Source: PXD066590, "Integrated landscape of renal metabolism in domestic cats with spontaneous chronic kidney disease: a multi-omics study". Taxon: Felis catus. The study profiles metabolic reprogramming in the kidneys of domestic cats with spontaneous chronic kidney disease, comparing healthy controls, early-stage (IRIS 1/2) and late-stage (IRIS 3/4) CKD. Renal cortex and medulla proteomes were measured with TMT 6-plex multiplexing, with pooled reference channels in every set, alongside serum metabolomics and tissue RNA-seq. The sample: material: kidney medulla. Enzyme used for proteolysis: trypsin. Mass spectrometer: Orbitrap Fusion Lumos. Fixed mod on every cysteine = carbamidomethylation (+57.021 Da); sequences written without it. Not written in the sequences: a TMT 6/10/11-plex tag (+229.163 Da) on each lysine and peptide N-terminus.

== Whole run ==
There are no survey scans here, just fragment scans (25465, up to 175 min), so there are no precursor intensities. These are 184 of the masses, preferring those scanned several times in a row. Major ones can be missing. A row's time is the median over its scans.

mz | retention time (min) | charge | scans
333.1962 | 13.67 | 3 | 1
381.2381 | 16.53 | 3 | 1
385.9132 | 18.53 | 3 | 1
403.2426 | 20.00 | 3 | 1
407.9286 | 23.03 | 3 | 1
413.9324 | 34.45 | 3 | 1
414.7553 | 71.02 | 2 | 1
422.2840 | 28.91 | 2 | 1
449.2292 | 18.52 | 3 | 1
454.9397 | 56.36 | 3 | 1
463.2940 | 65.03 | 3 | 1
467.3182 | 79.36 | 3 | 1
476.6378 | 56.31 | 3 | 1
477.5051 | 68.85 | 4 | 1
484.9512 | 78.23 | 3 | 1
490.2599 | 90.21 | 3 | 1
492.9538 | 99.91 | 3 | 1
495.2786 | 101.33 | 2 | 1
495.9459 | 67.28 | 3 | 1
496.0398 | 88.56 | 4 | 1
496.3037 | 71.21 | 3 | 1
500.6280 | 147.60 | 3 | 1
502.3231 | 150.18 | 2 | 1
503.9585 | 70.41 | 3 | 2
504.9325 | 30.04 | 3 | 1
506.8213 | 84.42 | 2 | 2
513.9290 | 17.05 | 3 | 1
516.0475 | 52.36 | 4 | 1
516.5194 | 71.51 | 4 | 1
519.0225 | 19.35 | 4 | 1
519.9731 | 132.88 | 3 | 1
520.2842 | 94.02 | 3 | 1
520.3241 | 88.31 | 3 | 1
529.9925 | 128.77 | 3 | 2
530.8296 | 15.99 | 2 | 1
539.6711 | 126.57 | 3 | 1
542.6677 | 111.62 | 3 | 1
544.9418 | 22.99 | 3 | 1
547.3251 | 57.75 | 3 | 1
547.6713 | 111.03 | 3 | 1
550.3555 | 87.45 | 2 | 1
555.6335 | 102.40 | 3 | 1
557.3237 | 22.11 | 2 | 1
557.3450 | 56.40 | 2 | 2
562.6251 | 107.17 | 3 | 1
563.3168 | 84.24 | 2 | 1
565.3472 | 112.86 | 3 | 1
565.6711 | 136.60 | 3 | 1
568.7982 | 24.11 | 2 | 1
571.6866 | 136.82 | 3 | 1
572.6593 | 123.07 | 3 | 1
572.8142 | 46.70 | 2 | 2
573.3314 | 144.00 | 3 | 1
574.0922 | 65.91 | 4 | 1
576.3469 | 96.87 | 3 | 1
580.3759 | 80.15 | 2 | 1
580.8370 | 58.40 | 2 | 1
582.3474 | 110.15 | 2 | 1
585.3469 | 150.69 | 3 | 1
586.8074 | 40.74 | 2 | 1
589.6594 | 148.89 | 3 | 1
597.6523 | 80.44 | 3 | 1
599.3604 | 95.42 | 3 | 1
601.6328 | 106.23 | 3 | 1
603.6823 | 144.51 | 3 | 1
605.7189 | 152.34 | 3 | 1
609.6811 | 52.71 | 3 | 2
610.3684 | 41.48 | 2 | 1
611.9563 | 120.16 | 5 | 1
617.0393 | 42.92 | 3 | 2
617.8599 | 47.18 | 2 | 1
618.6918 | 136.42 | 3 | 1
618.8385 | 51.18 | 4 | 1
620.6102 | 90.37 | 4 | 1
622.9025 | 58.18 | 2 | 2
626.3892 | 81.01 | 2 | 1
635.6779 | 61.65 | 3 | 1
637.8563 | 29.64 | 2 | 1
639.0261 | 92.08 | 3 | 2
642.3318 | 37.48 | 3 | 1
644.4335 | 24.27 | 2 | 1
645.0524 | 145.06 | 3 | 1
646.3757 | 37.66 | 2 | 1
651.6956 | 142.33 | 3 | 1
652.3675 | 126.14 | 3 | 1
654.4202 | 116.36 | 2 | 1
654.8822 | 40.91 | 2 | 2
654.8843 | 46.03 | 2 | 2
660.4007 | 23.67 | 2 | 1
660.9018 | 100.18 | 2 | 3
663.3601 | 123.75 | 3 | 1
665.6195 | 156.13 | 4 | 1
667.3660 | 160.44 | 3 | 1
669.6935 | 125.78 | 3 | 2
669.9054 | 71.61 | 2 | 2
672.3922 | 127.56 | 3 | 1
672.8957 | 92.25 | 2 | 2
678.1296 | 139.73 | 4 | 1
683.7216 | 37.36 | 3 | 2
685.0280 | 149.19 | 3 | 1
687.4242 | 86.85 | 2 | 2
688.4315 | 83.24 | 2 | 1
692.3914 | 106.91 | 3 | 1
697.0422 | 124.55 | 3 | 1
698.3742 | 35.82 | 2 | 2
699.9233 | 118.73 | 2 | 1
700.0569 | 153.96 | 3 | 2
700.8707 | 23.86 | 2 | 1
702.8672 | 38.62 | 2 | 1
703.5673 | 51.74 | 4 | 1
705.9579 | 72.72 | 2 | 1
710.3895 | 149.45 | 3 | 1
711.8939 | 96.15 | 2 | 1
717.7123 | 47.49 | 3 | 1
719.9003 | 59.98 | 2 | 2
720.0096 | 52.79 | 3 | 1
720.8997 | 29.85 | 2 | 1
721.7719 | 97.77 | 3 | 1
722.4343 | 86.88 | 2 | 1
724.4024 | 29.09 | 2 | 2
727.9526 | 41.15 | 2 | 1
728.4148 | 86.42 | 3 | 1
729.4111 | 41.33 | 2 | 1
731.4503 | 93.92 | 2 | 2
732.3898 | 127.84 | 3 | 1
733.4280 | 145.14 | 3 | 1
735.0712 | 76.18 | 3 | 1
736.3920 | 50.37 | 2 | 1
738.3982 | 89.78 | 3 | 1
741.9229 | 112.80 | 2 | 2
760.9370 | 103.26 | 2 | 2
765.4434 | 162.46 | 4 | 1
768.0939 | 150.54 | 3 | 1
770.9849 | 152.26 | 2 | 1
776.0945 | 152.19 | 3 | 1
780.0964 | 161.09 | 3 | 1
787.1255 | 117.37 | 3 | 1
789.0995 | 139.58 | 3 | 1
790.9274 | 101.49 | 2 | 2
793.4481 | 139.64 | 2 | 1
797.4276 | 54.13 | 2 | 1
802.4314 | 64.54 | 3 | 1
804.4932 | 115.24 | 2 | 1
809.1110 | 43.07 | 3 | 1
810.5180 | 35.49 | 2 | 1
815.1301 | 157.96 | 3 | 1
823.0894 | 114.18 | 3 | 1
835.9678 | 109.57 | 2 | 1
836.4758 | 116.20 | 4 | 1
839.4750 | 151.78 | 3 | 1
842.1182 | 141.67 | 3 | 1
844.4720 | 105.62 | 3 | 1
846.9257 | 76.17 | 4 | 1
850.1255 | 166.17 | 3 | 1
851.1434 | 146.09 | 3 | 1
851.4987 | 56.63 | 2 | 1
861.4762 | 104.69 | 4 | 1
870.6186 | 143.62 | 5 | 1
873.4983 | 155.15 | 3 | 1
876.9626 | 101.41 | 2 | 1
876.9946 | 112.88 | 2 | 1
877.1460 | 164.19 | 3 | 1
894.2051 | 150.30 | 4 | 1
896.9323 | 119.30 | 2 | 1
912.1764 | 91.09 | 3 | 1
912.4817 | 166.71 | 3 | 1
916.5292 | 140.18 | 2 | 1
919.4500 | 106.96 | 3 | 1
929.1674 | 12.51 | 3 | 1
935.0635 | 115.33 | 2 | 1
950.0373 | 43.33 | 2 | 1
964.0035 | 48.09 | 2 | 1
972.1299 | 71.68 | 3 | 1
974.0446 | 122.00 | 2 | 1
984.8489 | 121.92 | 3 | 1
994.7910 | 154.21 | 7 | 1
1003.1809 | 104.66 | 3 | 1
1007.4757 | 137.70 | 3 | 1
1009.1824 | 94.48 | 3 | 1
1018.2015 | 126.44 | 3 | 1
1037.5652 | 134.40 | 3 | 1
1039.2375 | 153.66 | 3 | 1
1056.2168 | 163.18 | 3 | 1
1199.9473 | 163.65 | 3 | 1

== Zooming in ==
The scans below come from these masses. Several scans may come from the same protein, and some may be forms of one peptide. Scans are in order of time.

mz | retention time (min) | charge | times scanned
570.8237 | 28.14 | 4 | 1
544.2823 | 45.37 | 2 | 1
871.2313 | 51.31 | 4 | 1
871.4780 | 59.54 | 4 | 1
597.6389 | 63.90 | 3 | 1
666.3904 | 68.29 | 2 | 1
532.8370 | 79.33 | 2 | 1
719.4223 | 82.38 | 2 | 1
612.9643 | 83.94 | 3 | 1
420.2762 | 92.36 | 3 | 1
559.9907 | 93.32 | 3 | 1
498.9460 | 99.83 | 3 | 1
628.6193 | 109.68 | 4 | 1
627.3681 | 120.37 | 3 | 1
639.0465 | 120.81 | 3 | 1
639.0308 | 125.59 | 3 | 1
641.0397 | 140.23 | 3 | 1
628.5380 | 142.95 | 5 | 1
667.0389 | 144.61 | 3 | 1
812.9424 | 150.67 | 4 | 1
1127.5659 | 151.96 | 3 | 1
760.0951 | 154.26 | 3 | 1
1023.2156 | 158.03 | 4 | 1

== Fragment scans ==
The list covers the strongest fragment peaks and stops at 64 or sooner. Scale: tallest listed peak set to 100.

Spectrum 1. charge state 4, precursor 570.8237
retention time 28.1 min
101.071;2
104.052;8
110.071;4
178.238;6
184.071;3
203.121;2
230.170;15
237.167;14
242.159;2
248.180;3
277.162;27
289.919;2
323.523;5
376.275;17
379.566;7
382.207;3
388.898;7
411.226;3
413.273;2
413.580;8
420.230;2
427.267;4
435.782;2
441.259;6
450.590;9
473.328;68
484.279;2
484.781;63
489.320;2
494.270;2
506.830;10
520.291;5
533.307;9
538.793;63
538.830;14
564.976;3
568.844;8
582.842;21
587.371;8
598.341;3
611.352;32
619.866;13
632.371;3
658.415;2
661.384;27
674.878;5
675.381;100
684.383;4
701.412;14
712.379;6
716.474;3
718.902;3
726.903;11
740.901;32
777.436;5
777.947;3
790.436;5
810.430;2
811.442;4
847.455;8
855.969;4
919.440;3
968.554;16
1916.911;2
Assigned peaks:
- y1 +K, 376.275
- y2 +P, 473.328
- y2++, 237.167
- y3 +N, 587.371
- y4 +N, 701.412
- b2 +KE, 716.474
- b3++ +H, 427.267
- b4 +D, 968.554
- b4++, 484.781
- b4+++, 323.523
- b5++ +P, 533.307
- b6++ +V, 582.842
- b6+++, 388.898
- b7++ +G, 611.352
- b8++ +Q, 675.381
- b8+++, 450.590
- b9++ +M, 740.901
- b9+++, 494.270
- b10++ +V, 790.436
- b11++ +N, 847.455
- y4-NH3, 684.383
- internal PVGQ, 382.207
- immonium Q, 101.071
- immonium M, 104.052
- immonium H, 110.071
- whole tag, 230.170
Suggested sequence: KEHDPVGQMVNNPK, probability 0.99
Protein: Exportin-2 (CSE1L, A0ABI7ZRW1)

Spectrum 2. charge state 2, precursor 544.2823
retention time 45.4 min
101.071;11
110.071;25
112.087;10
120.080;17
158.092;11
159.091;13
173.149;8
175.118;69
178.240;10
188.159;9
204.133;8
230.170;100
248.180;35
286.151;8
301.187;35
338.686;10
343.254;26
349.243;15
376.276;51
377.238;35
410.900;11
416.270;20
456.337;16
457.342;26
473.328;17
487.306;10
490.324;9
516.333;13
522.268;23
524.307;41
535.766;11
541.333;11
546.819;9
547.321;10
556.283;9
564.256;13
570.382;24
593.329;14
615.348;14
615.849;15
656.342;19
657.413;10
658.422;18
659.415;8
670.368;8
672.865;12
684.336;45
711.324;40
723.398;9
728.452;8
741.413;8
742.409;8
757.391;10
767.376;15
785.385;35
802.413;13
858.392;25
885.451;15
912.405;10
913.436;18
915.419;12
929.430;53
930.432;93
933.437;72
Assigned peaks:
- y1 +R, 175.118
- y5, 564.256
- y6 +F, 711.324
- b1 +F, 377.238
- b2 +F, 524.307
- b3 +C, 684.336
- b4 +T, 785.385
- b6 +AG, 913.436
- y1-NH3, 158.092
- y3-NH3, 286.151
- b4-H2O, 767.376
- a1, 349.243
- a3, 656.342
- a4, 757.391
- a6, 885.451
- precursor-NH3++, 535.766
- immonium R-NH3, 112.087
- immonium F, 120.080
- whole tag, 230.170
Suggested sequence: FFCTAGR, probability 0.95
Protein: THUMP domain-containing protein (THUMPD2, A0ABI7Z1T5)

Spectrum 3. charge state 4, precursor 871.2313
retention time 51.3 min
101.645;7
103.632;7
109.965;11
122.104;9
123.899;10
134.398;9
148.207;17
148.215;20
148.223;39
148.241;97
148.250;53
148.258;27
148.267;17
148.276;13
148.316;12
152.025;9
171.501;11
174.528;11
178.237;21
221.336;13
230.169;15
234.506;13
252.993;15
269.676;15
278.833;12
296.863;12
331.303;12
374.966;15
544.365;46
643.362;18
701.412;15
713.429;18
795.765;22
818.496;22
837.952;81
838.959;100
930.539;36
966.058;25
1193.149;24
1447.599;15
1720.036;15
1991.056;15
Assigned peaks:
- y3 +PAK, 544.365
- b4, 643.362
- b10++, 713.429
- b12++ +PL, 818.496
- b14++ +SH, 930.539
- b15++ +A, 966.058
- b20++, 1193.149
- b20+++, 795.765
- whole tag, 230.169
Suggested sequence: GDIQPSAAVKPLSHAPGNGEPEAQQPAK, probability 0.90
Protein: Annexin (ANXA13, A0ABI7YC11)

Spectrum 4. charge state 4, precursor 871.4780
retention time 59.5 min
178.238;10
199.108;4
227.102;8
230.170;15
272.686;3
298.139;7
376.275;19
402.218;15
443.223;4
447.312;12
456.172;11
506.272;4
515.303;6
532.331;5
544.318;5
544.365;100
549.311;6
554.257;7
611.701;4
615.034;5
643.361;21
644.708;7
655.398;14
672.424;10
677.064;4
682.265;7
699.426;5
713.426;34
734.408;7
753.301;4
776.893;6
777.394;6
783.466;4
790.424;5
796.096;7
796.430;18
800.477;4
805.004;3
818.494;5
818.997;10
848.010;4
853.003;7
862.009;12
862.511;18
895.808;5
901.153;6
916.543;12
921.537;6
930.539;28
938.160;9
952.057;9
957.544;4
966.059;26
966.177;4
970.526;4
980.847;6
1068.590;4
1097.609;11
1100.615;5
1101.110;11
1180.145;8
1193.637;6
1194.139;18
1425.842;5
Relative to scan 3, this peptide measures about 0.99 Da heavier. Shared peaks include that scan's b4, b10++, b12++, b14++, b15++ and y3. Moved by the same mass, divided by the ion's charge: scan 3's b20++ to 1193.637, b20+++ to 796.096.
Assigned peaks:
- y1 +K, 376.275
- y2 +A, 447.312
- y3 +P, 544.365
- y3++, 272.686
- y4 +Q, 672.424
- y5 +Q, 800.477
- y8 +PEA, 1097.609
- y8++, 549.311
- y13++, 776.893
- b2 +GD, 402.218
- b3 +I, 515.303
- b4 +Q, 643.361
- b9, 1068.590
- b10 +K, 1425.842
- b10++, 713.426
- b12++ +PL, 818.494
- b13++ +S, 862.009
- b14++ +H, 930.539
- b15++ +A, 966.059
- b18++ +PGN(deam), 1100.615
- b20++ +GE, 1193.637
- b20+++, 796.096
- y4-NH3, 655.398
- b13-H2O++, 853.003
- b14-H2O++, 921.537
- b15-NH3++, 957.544
- internal EP-CO, 199.108
- internal EP, 227.102
- internal PEA, 298.139
- internal PGN(deam)GE, 456.172
- internal PLSHA, 506.272
- internal PEAQQ, 554.257
- whole tag, 230.170
- y13++ M+1, 777.394
- b20+++ M+1, 796.430
- b12++ M+1, 818.997
- b13++ M+1, 862.511
- b18++ M+1, 1101.110
Suggested sequence: GDIQPSAAVKPLSHAPGN(deam)GEPEAQQPAK, probability 0.95
Protein: Annexin (ANXA13, A0ABI7YC11)

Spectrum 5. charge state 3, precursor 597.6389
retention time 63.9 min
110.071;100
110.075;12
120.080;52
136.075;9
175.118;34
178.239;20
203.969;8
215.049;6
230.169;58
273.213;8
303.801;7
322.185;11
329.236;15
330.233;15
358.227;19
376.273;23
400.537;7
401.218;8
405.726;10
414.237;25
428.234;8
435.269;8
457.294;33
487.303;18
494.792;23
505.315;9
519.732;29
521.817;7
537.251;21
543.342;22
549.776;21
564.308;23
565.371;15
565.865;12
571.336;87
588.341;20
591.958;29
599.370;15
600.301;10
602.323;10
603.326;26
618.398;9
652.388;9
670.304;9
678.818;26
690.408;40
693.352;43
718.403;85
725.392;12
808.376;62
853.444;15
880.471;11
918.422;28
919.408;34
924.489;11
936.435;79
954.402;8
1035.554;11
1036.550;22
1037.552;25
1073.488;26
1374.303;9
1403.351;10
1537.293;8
Assigned peaks:
- y1 +R, 175.118
- y2 +F, 322.185
- y3 +L, 435.269
- y4 +E, 564.308
- y5 +E, 693.352
- y6 +D, 808.376
- y7 +Q, 936.435
- y8 +H, 1073.488
- y8++, 537.251
- b1 +V, 329.236
- b2 +Q, 457.294
- b3 +N, 571.336
- b4 +F, 718.403
- b5++ +H, 428.234
- b7++ +QD, 549.776
- b9++ +EE, 678.818
- y7-H2O, 918.422
- y7-NH3, 919.408
- b9-NH3++, 670.304
- a3, 543.342
- a4, 690.408
- precursor-NH3+++, 591.958
- immonium H, 110.071
- immonium F, 120.080
- whole tag, 230.169
Suggested sequence: VQNFHQDEELFR, probability 0.99
Protein: phytanoyl-CoA dioxygenase (PHYH, A0ABI7XLP3)

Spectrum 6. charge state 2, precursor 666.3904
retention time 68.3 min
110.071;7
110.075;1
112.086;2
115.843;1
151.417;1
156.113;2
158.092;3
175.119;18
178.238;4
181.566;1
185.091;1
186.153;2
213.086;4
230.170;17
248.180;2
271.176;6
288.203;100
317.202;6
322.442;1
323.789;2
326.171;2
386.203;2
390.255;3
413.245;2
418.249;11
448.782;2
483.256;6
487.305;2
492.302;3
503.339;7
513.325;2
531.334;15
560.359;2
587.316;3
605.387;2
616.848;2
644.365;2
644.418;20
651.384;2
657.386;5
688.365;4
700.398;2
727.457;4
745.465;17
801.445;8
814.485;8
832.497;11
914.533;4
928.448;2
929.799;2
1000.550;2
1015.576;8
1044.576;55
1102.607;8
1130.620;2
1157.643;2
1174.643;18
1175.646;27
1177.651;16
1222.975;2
Assigned peaks:
- y1 +R, 175.119
- y2 +L, 288.203
- y4 +RS, 531.334
- y5 +L, 644.418
- y8 +SHF, 1015.576
- b1 +S, 317.202
- b4 +SHF, 688.365
- b5 +L, 801.445
- b7 +RS, 1044.576
- y1-NH3, 158.092
- y2-NH3, 271.176
- y4-H2O, 513.325
- precursor-H2O++, 657.386
- immonium H, 110.071
- immonium R-NH3, 112.086
- whole tag, 230.170
Suggested sequence: SSHFLRSLR, probability 0.30
Protein: Exocyst complex component 3 like 4 (EXOC3L4, A0ABI7X174), if the peptide is right

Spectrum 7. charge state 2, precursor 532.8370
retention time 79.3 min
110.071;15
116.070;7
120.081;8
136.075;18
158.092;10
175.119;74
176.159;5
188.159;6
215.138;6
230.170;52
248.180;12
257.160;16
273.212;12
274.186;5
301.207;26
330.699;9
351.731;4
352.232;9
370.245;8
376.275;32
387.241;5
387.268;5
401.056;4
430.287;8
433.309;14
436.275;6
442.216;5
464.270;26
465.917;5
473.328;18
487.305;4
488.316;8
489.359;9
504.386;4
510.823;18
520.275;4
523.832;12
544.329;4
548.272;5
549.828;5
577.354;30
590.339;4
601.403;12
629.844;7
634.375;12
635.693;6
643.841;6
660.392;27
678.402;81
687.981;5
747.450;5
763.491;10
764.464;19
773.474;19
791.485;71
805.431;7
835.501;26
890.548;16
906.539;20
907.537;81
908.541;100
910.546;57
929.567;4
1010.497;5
Assigned peaks:
- y1 +R, 175.119
- y2 +V, 274.186
- y3 +L, 387.268
- y4 +T, 488.316
- y5 +L, 601.403
- y6 +Y, 764.464
- b1 +A, 301.207
- b2 +Y, 464.270
- b3 +L, 577.354
- b4 +T, 678.402
- b5 +L, 791.485
- b6 +V, 890.548
- y1-NH3, 158.092
- y2-NH3, 257.160
- y3-NH3, 370.245
- b4-H2O, 660.392
- b5-H2O, 773.474
- a1, 273.212
- a2, 436.275
- a5, 763.491
- precursor-H2O++, 523.832
- internal LT, 215.138
- immonium Y, 136.075
- whole tag, 230.170
Suggested sequence: AYLTLVR, probability 0.99
Protein: Annexin (ANXA13, A0ABI7YC11)

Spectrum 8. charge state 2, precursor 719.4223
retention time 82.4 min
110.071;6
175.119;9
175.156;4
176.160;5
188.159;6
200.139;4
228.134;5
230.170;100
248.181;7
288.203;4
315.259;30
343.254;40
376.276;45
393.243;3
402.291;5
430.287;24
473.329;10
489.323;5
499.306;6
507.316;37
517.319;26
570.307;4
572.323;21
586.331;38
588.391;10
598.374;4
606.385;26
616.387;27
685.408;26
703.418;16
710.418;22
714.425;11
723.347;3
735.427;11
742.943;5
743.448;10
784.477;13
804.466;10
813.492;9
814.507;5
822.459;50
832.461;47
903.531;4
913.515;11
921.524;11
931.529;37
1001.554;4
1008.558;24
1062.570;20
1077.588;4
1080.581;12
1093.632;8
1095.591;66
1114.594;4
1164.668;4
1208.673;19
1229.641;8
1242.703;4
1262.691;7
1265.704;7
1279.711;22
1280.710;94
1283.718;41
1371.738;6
Assigned peaks:
- y1 +K, 376.276
- y2 +M, 507.316
- y3 +V, 606.385
- y4 +E, 735.427
- y5 +S, 822.459
- y6 +V, 921.524
- y7 +S, 1008.558
- y8 +S, 1095.591
- b1 +I, 343.254
- b2 +S, 430.287
- b3 +S, 517.319
- b4 +V, 616.387
- b5 +S, 703.418
- b6 +E, 832.461
- b7 +V, 931.529
- b8 +M, 1062.570
- y8-H2O, 1077.588
- b3-H2O, 499.306
- b4-H2O, 598.374
- b5-H2O, 685.408
- b7-H2O, 913.515
- a1, 315.259
- a2, 402.291
- a3, 489.323
- a4, 588.391
- a6, 804.466
- a7, 903.531
- precursor-H2O++, 710.418
- whole tag, 230.170
Suggested sequence: ISSVSEVMK, probability 0.99
Protein: MICOS complex subunit MIC60 (IMMT, A0ABI7VZU1)

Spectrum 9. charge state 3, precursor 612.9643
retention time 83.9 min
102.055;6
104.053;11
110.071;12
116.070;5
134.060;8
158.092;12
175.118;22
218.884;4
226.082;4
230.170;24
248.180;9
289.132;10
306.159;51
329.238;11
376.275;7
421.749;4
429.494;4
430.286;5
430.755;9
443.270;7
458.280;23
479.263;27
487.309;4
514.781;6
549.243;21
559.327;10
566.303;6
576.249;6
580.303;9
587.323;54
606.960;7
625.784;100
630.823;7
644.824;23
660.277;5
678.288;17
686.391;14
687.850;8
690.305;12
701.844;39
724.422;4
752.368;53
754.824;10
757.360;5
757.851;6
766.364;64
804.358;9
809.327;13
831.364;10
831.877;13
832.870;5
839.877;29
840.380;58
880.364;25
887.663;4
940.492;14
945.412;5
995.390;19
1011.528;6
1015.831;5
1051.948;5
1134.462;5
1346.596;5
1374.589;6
Assigned peaks:
- y1 +R, 175.118
- y2 +M, 306.159
- y4 +NE, 549.243
- y5 +E, 678.288
- y6 +M, 809.327
- y7 +A, 880.364
- y8 +D, 995.390
- y9++ +R, 576.249
- y10++ +V, 625.784
- y11++ +E, 690.305
- y12++ +E, 754.824
- b1 +V, 329.238
- b2 +E, 458.280
- b3 +E, 587.323
- b4 +V, 686.391
- b5++ +R, 421.749
- b6++ +D, 479.263
- b7++ +A, 514.781
- b8++ +M, 580.303
- b9++ +E, 644.824
- b10++ +N, 701.844
- b11++ +E, 766.364
- y1-NH3, 158.092
- y2-NH3, 289.132
- y5-H2O, 660.277
- y9-NH3, 1134.462
- b6-NH3, 940.492
- b7-NH3, 1011.528
- b11-H2O++, 757.360
- b11-NH3++, 757.851
- a2, 430.286
- a3, 559.327
- precursor-H2O+++, 606.960
- immonium E, 102.055
- immonium M, 104.053
- whole tag, 230.170
Suggested sequence: VEEVRDAMENEMR, probability 0.99
Protein: MICOS complex subunit MIC60 (IMMT, A0ABI7VZU1)

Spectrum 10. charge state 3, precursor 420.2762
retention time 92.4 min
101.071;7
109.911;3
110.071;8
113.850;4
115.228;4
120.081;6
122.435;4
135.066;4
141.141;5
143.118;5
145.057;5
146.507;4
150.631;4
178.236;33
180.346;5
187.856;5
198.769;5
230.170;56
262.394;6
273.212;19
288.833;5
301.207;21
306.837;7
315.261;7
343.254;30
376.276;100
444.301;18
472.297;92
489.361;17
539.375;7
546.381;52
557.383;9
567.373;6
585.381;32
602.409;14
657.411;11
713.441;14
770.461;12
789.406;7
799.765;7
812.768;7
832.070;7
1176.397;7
Assigned peaks:
- y1 +K, 376.276
- y2 +I, 489.361
- y3 +G, 546.381
- b1 +L, 343.254
- b2 +E, 472.297
- b3 +L, 585.381
- b4 +Q, 713.441
- b5 +G, 770.461
- y4-NH3, 657.411
- b3-H2O, 567.373
- a1, 315.261
- a2, 444.301
- a3, 557.383
- immonium Q, 101.071
- whole tag, 230.170
Suggested sequence: LELQGIK, probability 0.99
Protein: VOC domain-containing protein (CALB2, A0ABI8ANG1)

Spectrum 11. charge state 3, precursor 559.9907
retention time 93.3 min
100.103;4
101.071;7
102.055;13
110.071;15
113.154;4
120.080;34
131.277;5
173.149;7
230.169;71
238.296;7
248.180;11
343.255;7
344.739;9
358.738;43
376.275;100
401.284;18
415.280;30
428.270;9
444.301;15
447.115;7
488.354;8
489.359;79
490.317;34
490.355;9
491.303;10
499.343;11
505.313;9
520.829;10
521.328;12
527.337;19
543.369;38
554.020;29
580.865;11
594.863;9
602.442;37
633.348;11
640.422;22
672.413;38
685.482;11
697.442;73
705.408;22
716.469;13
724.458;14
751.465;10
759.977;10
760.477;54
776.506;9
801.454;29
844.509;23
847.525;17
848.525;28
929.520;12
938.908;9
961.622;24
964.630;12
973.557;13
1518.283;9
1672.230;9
Assigned peaks:
- y1 +K, 376.275
- y2 +N, 490.317
- y5 +GSA, 705.408
- b2 +PT, 428.270
- b3 +V, 527.337
- b4 +L, 640.422
- b5 +G, 697.442
- b6 +F, 844.509
- b7 +E, 973.557
- a3, 499.343
- immonium E, 102.055
- immonium F, 120.080
- whole tag, 230.169
Suggested sequence: PTVLGFEGSANK, probability 0.99
Protein: N(6)-L-threonylcarbamoyladenine synthase (OSGEP, A0ABI7XE95)
Looks chimeric with: TIVEEQM(ox)ILK [z=3] - b2 444.301, y2 489.359, b3 543.369, y3 602.442, b4 672.413, b5 801.454

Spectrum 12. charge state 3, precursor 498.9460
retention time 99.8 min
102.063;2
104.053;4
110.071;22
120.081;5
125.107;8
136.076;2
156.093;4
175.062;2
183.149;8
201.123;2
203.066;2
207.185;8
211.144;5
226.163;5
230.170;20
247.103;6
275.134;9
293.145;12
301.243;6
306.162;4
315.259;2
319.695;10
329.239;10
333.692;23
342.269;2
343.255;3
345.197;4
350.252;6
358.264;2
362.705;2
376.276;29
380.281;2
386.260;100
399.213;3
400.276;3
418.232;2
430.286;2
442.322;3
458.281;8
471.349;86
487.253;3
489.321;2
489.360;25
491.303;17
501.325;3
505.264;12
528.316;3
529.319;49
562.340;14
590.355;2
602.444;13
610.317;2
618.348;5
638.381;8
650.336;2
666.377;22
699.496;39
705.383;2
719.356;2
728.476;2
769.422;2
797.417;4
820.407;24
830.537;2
Assigned peaks:
- y1 +K, 376.276
- y2 +D, 491.303
- y3 +A, 562.340
- b2 +GM, 418.232
- b3 +S, 505.264
- b4 +I, 618.348
- b5 +S, 705.383
- b6 +D, 820.407
- y1-H2O, 358.264
- b3-H2O, 487.253
- a4, 590.355
- immonium M, 104.053
- whole tag, 230.170
Suggested sequence: GMSISDLADK, probability 0.99
Protein: MICOS complex subunit MIC60 (IMMT, A0ABI7VZU1)
Looks chimeric with: DLAHMPLLK [z=3] - b2 458.281, y2 489.360, b3 529.319, y3 602.444, b4 666.377, y4 699.496, b5 797.417, y5 830.537

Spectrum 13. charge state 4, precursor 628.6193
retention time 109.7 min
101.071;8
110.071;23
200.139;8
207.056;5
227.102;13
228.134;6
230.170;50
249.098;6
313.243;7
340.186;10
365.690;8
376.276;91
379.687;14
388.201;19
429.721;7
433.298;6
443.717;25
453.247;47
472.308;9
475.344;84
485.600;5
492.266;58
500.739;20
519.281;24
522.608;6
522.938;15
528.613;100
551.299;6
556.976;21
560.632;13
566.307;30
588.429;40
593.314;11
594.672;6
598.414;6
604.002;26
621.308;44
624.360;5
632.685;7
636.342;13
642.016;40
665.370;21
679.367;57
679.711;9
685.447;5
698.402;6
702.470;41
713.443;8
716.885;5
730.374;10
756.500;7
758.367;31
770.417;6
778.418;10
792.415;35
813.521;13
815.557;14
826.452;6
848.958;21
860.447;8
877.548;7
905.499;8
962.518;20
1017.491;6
Assigned peaks:
- y1 +K, 376.276
- y2 +V, 475.344
- y3 +L, 588.429
- y4 +N, 702.470
- y5 +L, 815.557
- y9++, 756.500
- y10++ +N, 813.521
- y11++ +Q, 877.548
- b2 +FD, 492.266
- b3 +E, 621.308
- b4 +H, 758.367
- b4++, 379.687
- b5++ +Q, 443.717
- b6++ +N, 500.739
- b7++ +K, 679.367
- b7+++, 453.247
- b8+++ +P, 485.600
- b9++ +E, 792.415
- b9+++, 528.613
- b10++ +I, 848.958
- b10+++, 566.307
- b11++ +L, 905.499
- b11+++, 604.002
- b12++ +N, 962.518
- b12+++, 642.016
- b13+++ +L, 679.711
- y4-NH3, 685.447
- a3, 593.314
- a4, 730.374
- precursor-NH3++++, 624.360
- internal LN-CO, 200.139
- internal PE, 227.102
- internal LN, 228.134
- internal PEI, 340.186
- internal NK, 472.308
- internal NKPE, 698.402
- immonium Q, 101.071
- immonium H, 110.071
- whole tag, 230.170
Suggested sequence: FDEHQNKPEILNLVK, probability 0.99
Protein: Collagen type VI alpha 3 chain (COL6A3, A0ABI7X184)

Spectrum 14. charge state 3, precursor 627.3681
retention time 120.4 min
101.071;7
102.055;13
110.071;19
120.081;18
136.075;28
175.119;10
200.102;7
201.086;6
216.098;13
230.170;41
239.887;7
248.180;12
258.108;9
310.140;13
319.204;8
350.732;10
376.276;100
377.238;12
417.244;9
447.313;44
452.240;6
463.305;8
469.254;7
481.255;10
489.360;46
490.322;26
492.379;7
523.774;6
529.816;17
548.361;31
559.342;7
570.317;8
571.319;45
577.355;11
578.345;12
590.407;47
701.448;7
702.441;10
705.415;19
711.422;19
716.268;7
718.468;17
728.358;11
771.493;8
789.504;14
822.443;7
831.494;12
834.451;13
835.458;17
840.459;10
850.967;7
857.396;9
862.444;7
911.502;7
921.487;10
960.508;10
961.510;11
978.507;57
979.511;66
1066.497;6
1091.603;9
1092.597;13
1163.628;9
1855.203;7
Assigned peaks:
- y1 +K, 376.276
- y2 +L, 489.360
- y3 +T, 590.407
- y4 +Q, 718.468
- y5 +A, 789.504
- b1 +F, 377.238
- b2 +L, 490.322
- b3 +S, 577.355
- b4 +Q, 705.415
- b5 +E, 834.451
- b6 +S, 921.487
- b7 +G, 978.507
- b8 +I, 1091.603
- y4-H2O++, 350.732
- y5-H2O, 771.493
- b3-H2O, 559.342
- internal AQ, 200.102
- internal SQ, 216.098
- internal QE, 258.108
- immonium Q, 101.071
- immonium E, 102.055
- immonium F, 120.081
- whole tag, 230.170
- b7 M+1, 979.511
Suggested sequence: FLSQESGIAQTLK, probability 0.99
Protein: Rho GTPase activating protein 18 (ARHGAP18, A0ABI7X1V1)

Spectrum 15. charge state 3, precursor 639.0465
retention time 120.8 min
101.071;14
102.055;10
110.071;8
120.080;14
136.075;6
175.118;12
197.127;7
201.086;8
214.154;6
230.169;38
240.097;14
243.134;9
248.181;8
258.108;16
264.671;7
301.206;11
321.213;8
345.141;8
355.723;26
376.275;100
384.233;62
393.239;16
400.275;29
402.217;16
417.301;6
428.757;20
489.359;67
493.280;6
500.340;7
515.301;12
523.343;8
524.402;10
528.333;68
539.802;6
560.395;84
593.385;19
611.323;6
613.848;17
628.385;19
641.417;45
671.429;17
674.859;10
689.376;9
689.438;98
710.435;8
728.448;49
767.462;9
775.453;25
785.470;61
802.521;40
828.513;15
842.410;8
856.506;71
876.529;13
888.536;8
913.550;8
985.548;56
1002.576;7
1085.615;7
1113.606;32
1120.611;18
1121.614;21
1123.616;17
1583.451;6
Assigned peaks:
- y1 +K, 376.275
- y2 +L, 489.359
- y3 +A, 560.395
- y4 +E, 689.438
- y5 +L, 802.521
- b1 +A, 301.206
- b2 +V, 400.275
- b3 +Q, 528.333
- b4 +L, 641.417
- b5 +S, 728.448
- b6 +G, 785.470
- b7 +A, 856.506
- b8 +E, 985.548
- b9 +Q, 1113.606
- y4-H2O, 671.429
- y6-NH3, 913.550
- b5-H2O, 710.435
- b6-H2O, 767.462
- a3, 500.340
- a7, 828.513
- a9, 1085.615
- internal AE, 201.086
- internal EQ-H2O, 240.097
- internal LE, 243.134
- internal EQ, 258.108
- internal SGAE, 345.141
- immonium Q, 101.071
- immonium E, 102.055
- whole tag, 230.169
Suggested sequence: AVQLSGAEQLEALK, probability 0.99
Protein: COP9 signalosome complex subunit 4 (COPS4, A0ABI7Y5P5)

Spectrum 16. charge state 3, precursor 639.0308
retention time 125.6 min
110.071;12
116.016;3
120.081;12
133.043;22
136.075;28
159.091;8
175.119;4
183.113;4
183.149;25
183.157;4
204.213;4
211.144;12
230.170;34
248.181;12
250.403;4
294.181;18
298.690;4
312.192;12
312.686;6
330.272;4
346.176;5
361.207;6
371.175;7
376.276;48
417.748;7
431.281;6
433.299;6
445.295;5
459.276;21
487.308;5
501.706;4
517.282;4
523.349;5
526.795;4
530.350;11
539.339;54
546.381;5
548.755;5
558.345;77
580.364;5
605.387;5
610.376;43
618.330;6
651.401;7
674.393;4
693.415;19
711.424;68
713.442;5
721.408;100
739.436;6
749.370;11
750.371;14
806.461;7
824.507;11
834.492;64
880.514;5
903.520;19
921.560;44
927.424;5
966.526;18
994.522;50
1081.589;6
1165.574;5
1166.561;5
Assigned peaks:
- y1 +K, 376.276
- y2 +Y, 539.339
- y3 +A, 610.376
- y4 +T, 711.424
- y5 +L, 824.507
- y6 +P, 921.560
- y7 +C, 1081.589
- b3 +TGA, 459.276
- b4 +V, 558.345
- b5 +Y, 721.408
- b6 +L, 834.492
- b7 +C, 994.522
- y4-H2O, 693.415
- a3, 431.281
- a4, 530.350
- a7, 966.526
- internal PL-CO, 183.149
- internal PL, 211.144
- internal PLT-H2O, 294.181
- internal PLT, 312.192
- internal LCP, 371.175
- immonium C(cam), 133.043
- immonium Y, 136.075
- whole tag, 230.170
Suggested sequence: TGAVYLCPLTAYK, probability 0.99
Protein: Integrin subunit alpha 3 (ITGA3, A0ABI7Z194)

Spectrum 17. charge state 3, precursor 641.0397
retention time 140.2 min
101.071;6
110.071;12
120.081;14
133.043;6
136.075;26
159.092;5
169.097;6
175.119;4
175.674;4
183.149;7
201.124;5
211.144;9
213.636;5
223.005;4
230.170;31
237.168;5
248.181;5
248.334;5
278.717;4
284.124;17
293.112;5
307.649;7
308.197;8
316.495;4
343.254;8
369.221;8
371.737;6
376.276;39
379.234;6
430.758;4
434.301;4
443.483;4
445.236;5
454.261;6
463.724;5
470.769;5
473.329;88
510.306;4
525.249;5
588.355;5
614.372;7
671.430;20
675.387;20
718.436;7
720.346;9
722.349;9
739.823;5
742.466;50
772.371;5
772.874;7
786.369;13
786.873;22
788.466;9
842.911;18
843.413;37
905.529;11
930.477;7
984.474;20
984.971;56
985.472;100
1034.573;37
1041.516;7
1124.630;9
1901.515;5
Assigned peaks:
- y1 +K, 376.276
- y2 +P, 473.329
- y2++, 237.168
- y3 +D, 588.355
- y4 +S, 675.387
- y5 +L, 788.466
- b1 +L, 343.254
- b4 +ISQ, 671.430
- b5 +A, 742.466
- b6 +Y, 905.529
- b7 +E, 1034.573
- immonium Q, 101.071
- immonium Y, 136.075
- whole tag, 230.170
Suggested sequence: LISQAYEVLSDPK, probability 0.99
Protein: DnaJ heat shock protein family (Hsp40) member A4 (DNAJA4, A0ABI7Z2N4)

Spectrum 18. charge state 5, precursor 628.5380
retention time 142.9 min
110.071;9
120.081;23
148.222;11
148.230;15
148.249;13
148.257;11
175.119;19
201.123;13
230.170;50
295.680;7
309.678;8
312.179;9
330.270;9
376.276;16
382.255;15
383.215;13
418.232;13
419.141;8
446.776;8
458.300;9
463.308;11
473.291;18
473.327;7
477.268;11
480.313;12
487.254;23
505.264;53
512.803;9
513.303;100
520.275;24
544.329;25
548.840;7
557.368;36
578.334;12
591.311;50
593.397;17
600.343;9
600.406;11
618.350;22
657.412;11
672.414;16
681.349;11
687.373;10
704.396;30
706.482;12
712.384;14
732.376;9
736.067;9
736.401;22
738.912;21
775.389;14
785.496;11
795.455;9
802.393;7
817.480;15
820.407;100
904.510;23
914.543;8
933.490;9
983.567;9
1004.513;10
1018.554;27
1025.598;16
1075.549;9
Compared with scan 12, the neutral mass is about 1643.84 Da heavier. The peaks in common include scan 12's b2, b3, b4 and b6.
Assigned peaks:
- y1 +R, 175.119
- y2 +H, 312.179
- y3 +A, 383.215
- y4 +H, 520.275
- y5 +A, 591.311
- y6 +I, 704.396
- y7 +L, 817.480
- y8 +S, 904.510
- y9 +N, 1018.554
- y12++ +DDL, 681.349
- y14++ +ST, 775.389
- y17+++ +DKL, 712.384
- y18+++ +A, 736.067
- b2 +GM, 418.232
- b3 +S, 505.264
- b4 +I, 618.350
- b6 +SD, 820.407
- b7 +L, 933.490
- b10++ +ADK, 738.912
- b11++ +L, 795.455
- b3-H2O, 487.254
- b4-H2O, 600.343
- b5-H2O, 687.373
- b6-H2O, 802.393
- a3, 477.268
- internal SI, 201.123
- internal STDD, 419.141
- internal DK, 473.291
- internal ADK, 544.329
- internal LADK, 657.412
- immonium H, 110.071
- whole tag, 230.170
- y18+++ M+1, 736.401
Suggested sequence: GMSISDLADKLSTDDLNSLIAHAHR, probability 0.99
Protein: MICOS complex subunit MIC60 (IMMT, A0ABI7VZU1)

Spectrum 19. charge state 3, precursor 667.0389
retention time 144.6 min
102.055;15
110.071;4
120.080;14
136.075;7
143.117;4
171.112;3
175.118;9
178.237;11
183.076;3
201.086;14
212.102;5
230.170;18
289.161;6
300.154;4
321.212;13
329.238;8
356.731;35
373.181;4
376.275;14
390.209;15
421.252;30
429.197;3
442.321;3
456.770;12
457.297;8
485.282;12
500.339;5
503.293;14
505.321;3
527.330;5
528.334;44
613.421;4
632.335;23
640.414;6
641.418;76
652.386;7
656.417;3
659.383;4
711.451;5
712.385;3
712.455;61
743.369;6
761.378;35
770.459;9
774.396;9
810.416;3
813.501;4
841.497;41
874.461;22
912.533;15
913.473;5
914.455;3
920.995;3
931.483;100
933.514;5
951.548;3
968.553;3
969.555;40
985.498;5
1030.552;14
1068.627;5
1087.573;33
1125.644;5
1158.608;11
Assigned peaks:
- y1 +R, 175.118
- y2 +N, 289.161
- y3 +T, 390.209
- y4 +I, 503.293
- y5 +E, 632.335
- y6 +E, 761.378
- y7 +L, 874.461
- y8 +G, 931.483
- y9 +V, 1030.552
- y10 +G, 1087.573
- y11 +A, 1158.608
- b1 +V, 329.238
- b3 +AG, 457.297
- b4 +A, 528.334
- b5 +L, 641.418
- b6 +A, 712.455
- b7 +E, 841.497
- b8 +A, 912.533
- b9 +G, 969.555
- b10 +V, 1068.627
- b11 +G, 1125.644
- y3-NH3, 373.181
- y4-H2O, 485.282
- y6-H2O, 743.369
- y8-H2O, 913.473
- y8-NH3, 914.455
- b9-H2O, 951.548
- a4, 500.339
- a5, 613.421
- a7, 813.501
- internal GL-CO, 143.117
- internal GL, 171.112
- internal AE-H2O, 183.076
- internal AE, 201.086
- internal GLE, 300.154
- internal GLEE, 429.197
- immonium E, 102.055
- whole tag, 230.170
Suggested sequence: VAGALAEAGVGLEEITNR, probability 0.99
Protein: Triokinase/FMN cyclase (TKFC, A0ABI8ABE6)

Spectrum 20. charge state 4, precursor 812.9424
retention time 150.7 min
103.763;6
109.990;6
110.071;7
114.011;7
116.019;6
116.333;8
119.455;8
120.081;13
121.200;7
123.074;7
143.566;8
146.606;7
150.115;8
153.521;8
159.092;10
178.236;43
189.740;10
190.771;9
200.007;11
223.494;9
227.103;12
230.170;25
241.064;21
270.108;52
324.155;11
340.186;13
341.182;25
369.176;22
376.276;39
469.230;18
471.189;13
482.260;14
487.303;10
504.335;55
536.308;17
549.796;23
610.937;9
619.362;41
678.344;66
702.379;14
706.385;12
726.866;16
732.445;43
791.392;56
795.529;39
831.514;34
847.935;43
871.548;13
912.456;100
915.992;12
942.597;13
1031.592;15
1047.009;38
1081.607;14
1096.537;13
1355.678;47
Assigned peaks:
- y1 +K, 376.276
- y2 +Q, 504.335
- y3 +D, 619.362
- y4 +L, 732.445
- y5 +V, 831.514
- b8++, 549.796
- b10 +QE, 1355.678
- b10++, 678.344
- b11++ +P, 726.866
- b12++ +E, 791.392
- b13++ +L, 847.935
- b14++ +E, 912.456
- b17++ +PGD, 1047.009
- b18++ +V, 1096.537
- internal EP, 227.103
- internal PGD, 270.108
- internal PEL, 340.186
- internal PGDV, 369.176
- internal EPEL, 469.230
- internal PGDVI, 482.260
- immonium H, 110.071
- immonium F, 120.081
- whole tag, 230.170
Suggested sequence: ILFHGEGDQEPELEPGDVIIVLDQK, probability 0.99
Protein: DnaJ heat shock protein family (Hsp40) member A4 (DNAJA4, A0ABI7Z2N4)

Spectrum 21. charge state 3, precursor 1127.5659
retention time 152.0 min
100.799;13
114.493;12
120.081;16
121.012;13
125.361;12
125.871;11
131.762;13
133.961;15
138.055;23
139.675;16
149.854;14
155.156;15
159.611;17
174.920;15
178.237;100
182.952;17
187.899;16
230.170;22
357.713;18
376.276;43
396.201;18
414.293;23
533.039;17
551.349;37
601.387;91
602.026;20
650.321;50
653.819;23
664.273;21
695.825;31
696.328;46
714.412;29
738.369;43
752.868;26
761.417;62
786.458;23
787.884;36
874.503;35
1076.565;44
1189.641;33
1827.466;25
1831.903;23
Assigned peaks:
- y1 +K, 376.276
- y3 +PQ, 601.387
- y4 +C, 761.417
- y5 +I, 874.503
- y7 +SD, 1076.565
- y8 +I, 1189.641
- b2 +AI, 414.293
- b3 +H, 551.349
- b4 +Y, 714.412
- b4++, 357.713
- b10++, 695.825
- b12++ +LA, 787.884
- immonium F, 120.081
- whole tag, 230.170
- b10++ M+1, 696.328
Suggested sequence: AIHYALDCCGLAGGVEQFISDICPQK, probability 0.90
Protein: CD9 antigen (CD9, P40239)

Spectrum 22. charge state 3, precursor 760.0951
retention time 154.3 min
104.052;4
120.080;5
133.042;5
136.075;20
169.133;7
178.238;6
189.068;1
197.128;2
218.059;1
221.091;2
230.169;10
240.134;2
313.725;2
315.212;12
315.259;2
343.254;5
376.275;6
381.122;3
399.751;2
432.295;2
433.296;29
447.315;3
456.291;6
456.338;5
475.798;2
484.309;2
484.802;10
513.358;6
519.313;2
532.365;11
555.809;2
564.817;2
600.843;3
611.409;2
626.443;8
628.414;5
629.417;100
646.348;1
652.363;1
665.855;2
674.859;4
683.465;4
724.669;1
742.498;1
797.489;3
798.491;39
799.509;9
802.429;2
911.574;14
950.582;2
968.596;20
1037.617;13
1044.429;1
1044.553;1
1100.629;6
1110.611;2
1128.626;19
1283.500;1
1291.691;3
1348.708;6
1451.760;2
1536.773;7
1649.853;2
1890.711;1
Assigned peaks:
- y1 +K, 376.275
- y2 +G, 433.296
- y3 +V, 532.365
- y4 +P, 629.417
- y4++, 315.212
- y5 +I, 742.498
- b1 +I, 343.254
- b2 +L, 456.338
- b3 +G, 513.358
- b4 +L, 626.443
- b5 +G, 683.465
- b6 +D, 798.491
- b7 +L, 911.574
- b8 +G, 968.596
- b9 +C, 1128.626
- b10 +Y, 1291.691
- b11 +G, 1348.708
- b13 +MG, 1536.773
- b14 +I, 1649.853
- y4-H2O, 611.409
- b8-H2O, 950.582
- b9-H2O, 1110.611
- a1, 315.259
- a9, 1100.629
- internal PV-CO, 169.133
- internal GM, 189.068
- internal PV, 197.128
- internal GC, 218.059
- internal YG, 221.091
- internal GCY, 381.122
- immonium M, 104.052
- immonium C(cam), 133.042
- immonium Y, 136.075
- whole tag, 230.169
Suggested sequence: ILGLGDLGCYGMGIPVGK, probability 0.99
Protein: Malic enzyme (ME3, A0ABI7YKI8)

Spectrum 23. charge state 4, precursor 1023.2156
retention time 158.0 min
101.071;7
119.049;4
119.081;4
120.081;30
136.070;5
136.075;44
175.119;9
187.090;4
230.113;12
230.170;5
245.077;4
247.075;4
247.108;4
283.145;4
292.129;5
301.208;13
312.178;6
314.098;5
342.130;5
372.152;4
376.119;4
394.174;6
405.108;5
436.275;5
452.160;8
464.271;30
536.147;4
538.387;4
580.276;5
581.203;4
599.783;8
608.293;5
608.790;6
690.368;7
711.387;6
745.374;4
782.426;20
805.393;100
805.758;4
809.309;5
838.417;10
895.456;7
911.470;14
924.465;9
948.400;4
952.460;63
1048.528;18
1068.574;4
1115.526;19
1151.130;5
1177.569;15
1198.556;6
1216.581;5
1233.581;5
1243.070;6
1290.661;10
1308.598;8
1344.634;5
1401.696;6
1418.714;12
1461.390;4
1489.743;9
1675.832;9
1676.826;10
Assigned peaks:
- y1 +R, 175.119
- y2 +H, 312.178
- y6, 711.387
- y7 +A, 782.426
- y8 +E, 911.470
- y9 +H, 1048.528
- y10 +E, 1177.569
- y11 +L, 1290.661
- y12 +Q, 1418.714
- y13 +A, 1489.743
- y13++, 745.374
- y14 +W, 1675.832
- y14++, 838.417
- b1 +A, 301.208
- b2 +Y, 464.271
- b4 +PE, 690.368
- b5 +D, 805.393
- b6 +F, 952.460
- b7 +Y, 1115.526
- b8 +T, 1216.581
- b9 +Q, 1344.634
- y12-NH3, 1401.696
- b8-H2O, 1198.556
- a2, 436.275
- a6, 924.465
- internal TQ, 230.113
- internal ED, 245.077
- internal MD, 247.075
- internal YQ, 292.129
- internal PED, 342.130
- internal MDE, 376.119
- internal DEC, 405.108
- internal CYQ, 452.160
- internal MDEC, 536.147
- internal ECYQ, 581.203
- immonium Q, 101.071
- immonium F, 120.081
- immonium Y, 136.075
- whole tag, 230.170
- y14 M+1, 1676.826
Suggested sequence: AYPEDFYTQMMDECYQIWAQLEHEAGTQLHR, probability 0.99
Protein: FAD dependent oxidoreductase domain-containing protein (PIPOX, A0ABI8ALK1)

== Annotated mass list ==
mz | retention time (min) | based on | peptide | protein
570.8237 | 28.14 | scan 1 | KEHDPVGQMVNNPK | CSE1L
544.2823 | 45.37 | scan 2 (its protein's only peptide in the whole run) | FFCTAGR | THUMPD2 (rests on one peptide)
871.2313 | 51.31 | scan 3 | GDIQPSAAVKPLSHAPGNGEPEAQQPAK | ANXA13
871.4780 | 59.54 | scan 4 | GDIQPSAAVKPLSHAPGN(deam)GEPEAQQPAK | ANXA13
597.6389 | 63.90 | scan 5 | VQNFHQDEELFR | PHYH
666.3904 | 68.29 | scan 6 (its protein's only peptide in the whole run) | SSHFLRSLR (only a guess) | EXOC3L4, if the peptide is right (rests on one peptide)
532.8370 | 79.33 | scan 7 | AYLTLVR | ANXA13
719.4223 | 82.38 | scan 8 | ISSVSEVMK | IMMT
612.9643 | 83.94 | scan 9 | VEEVRDAMENEMR | IMMT
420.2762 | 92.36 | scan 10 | LELQGIK | CALB2
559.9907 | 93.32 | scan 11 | PTVLGFEGSANK | OSGEP
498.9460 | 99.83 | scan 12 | GMSISDLADK | IMMT
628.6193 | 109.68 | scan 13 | FDEHQNKPEILNLVK | COL6A3
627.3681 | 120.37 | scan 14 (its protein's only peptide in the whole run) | FLSQESGIAQTLK | ARHGAP18 (rests on one peptide)
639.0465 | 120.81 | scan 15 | AVQLSGAEQLEALK | COPS4
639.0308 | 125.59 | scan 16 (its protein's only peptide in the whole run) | TGAVYLCPLTAYK | ITGA3 (rests on one peptide)
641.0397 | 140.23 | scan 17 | LISQAYEVLSDPK | DNAJA4
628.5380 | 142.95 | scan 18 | GMSISDLADKLSTDDLNSLIAHAHR | IMMT
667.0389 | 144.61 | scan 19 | VAGALAEAGVGLEEITNR | TKFC
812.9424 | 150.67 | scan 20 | ILFHGEGDQEPELEPGDVIIVLDQK | DNAJA4
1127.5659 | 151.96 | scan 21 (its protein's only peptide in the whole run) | AIHYALDCCGLAGGVEQFISDICPQK | CD9 (rests on one peptide)
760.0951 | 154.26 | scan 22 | ILGLGDLGCYGMGIPVGK | ME3
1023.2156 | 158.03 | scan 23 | AYPEDFYTQMMDECYQIWAQLEHEAGTQLHR | PIPOX

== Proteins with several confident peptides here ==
- Scans 3, 4 and 7: 2 peptides of Annexin (ANXA13, A0ABI7YC11). These scans cover residues 21-48 and 276-282 of its 357 residues.
- Scans 8, 9, 12 and 18: 4 peptides of MICOS complex subunit MIC60 (IMMT, A0ABI7VZU1). These scans cover residues 111-119, 385-409 and 467-479 of its 757 residues.
- Scans 17 and 20: 2 peptides of DnaJ heat shock protein family (Hsp40) member A4 (DNAJA4, A0ABI7Z2N4). These scans cover residues 76-88 and 252-276 of its 426 residues.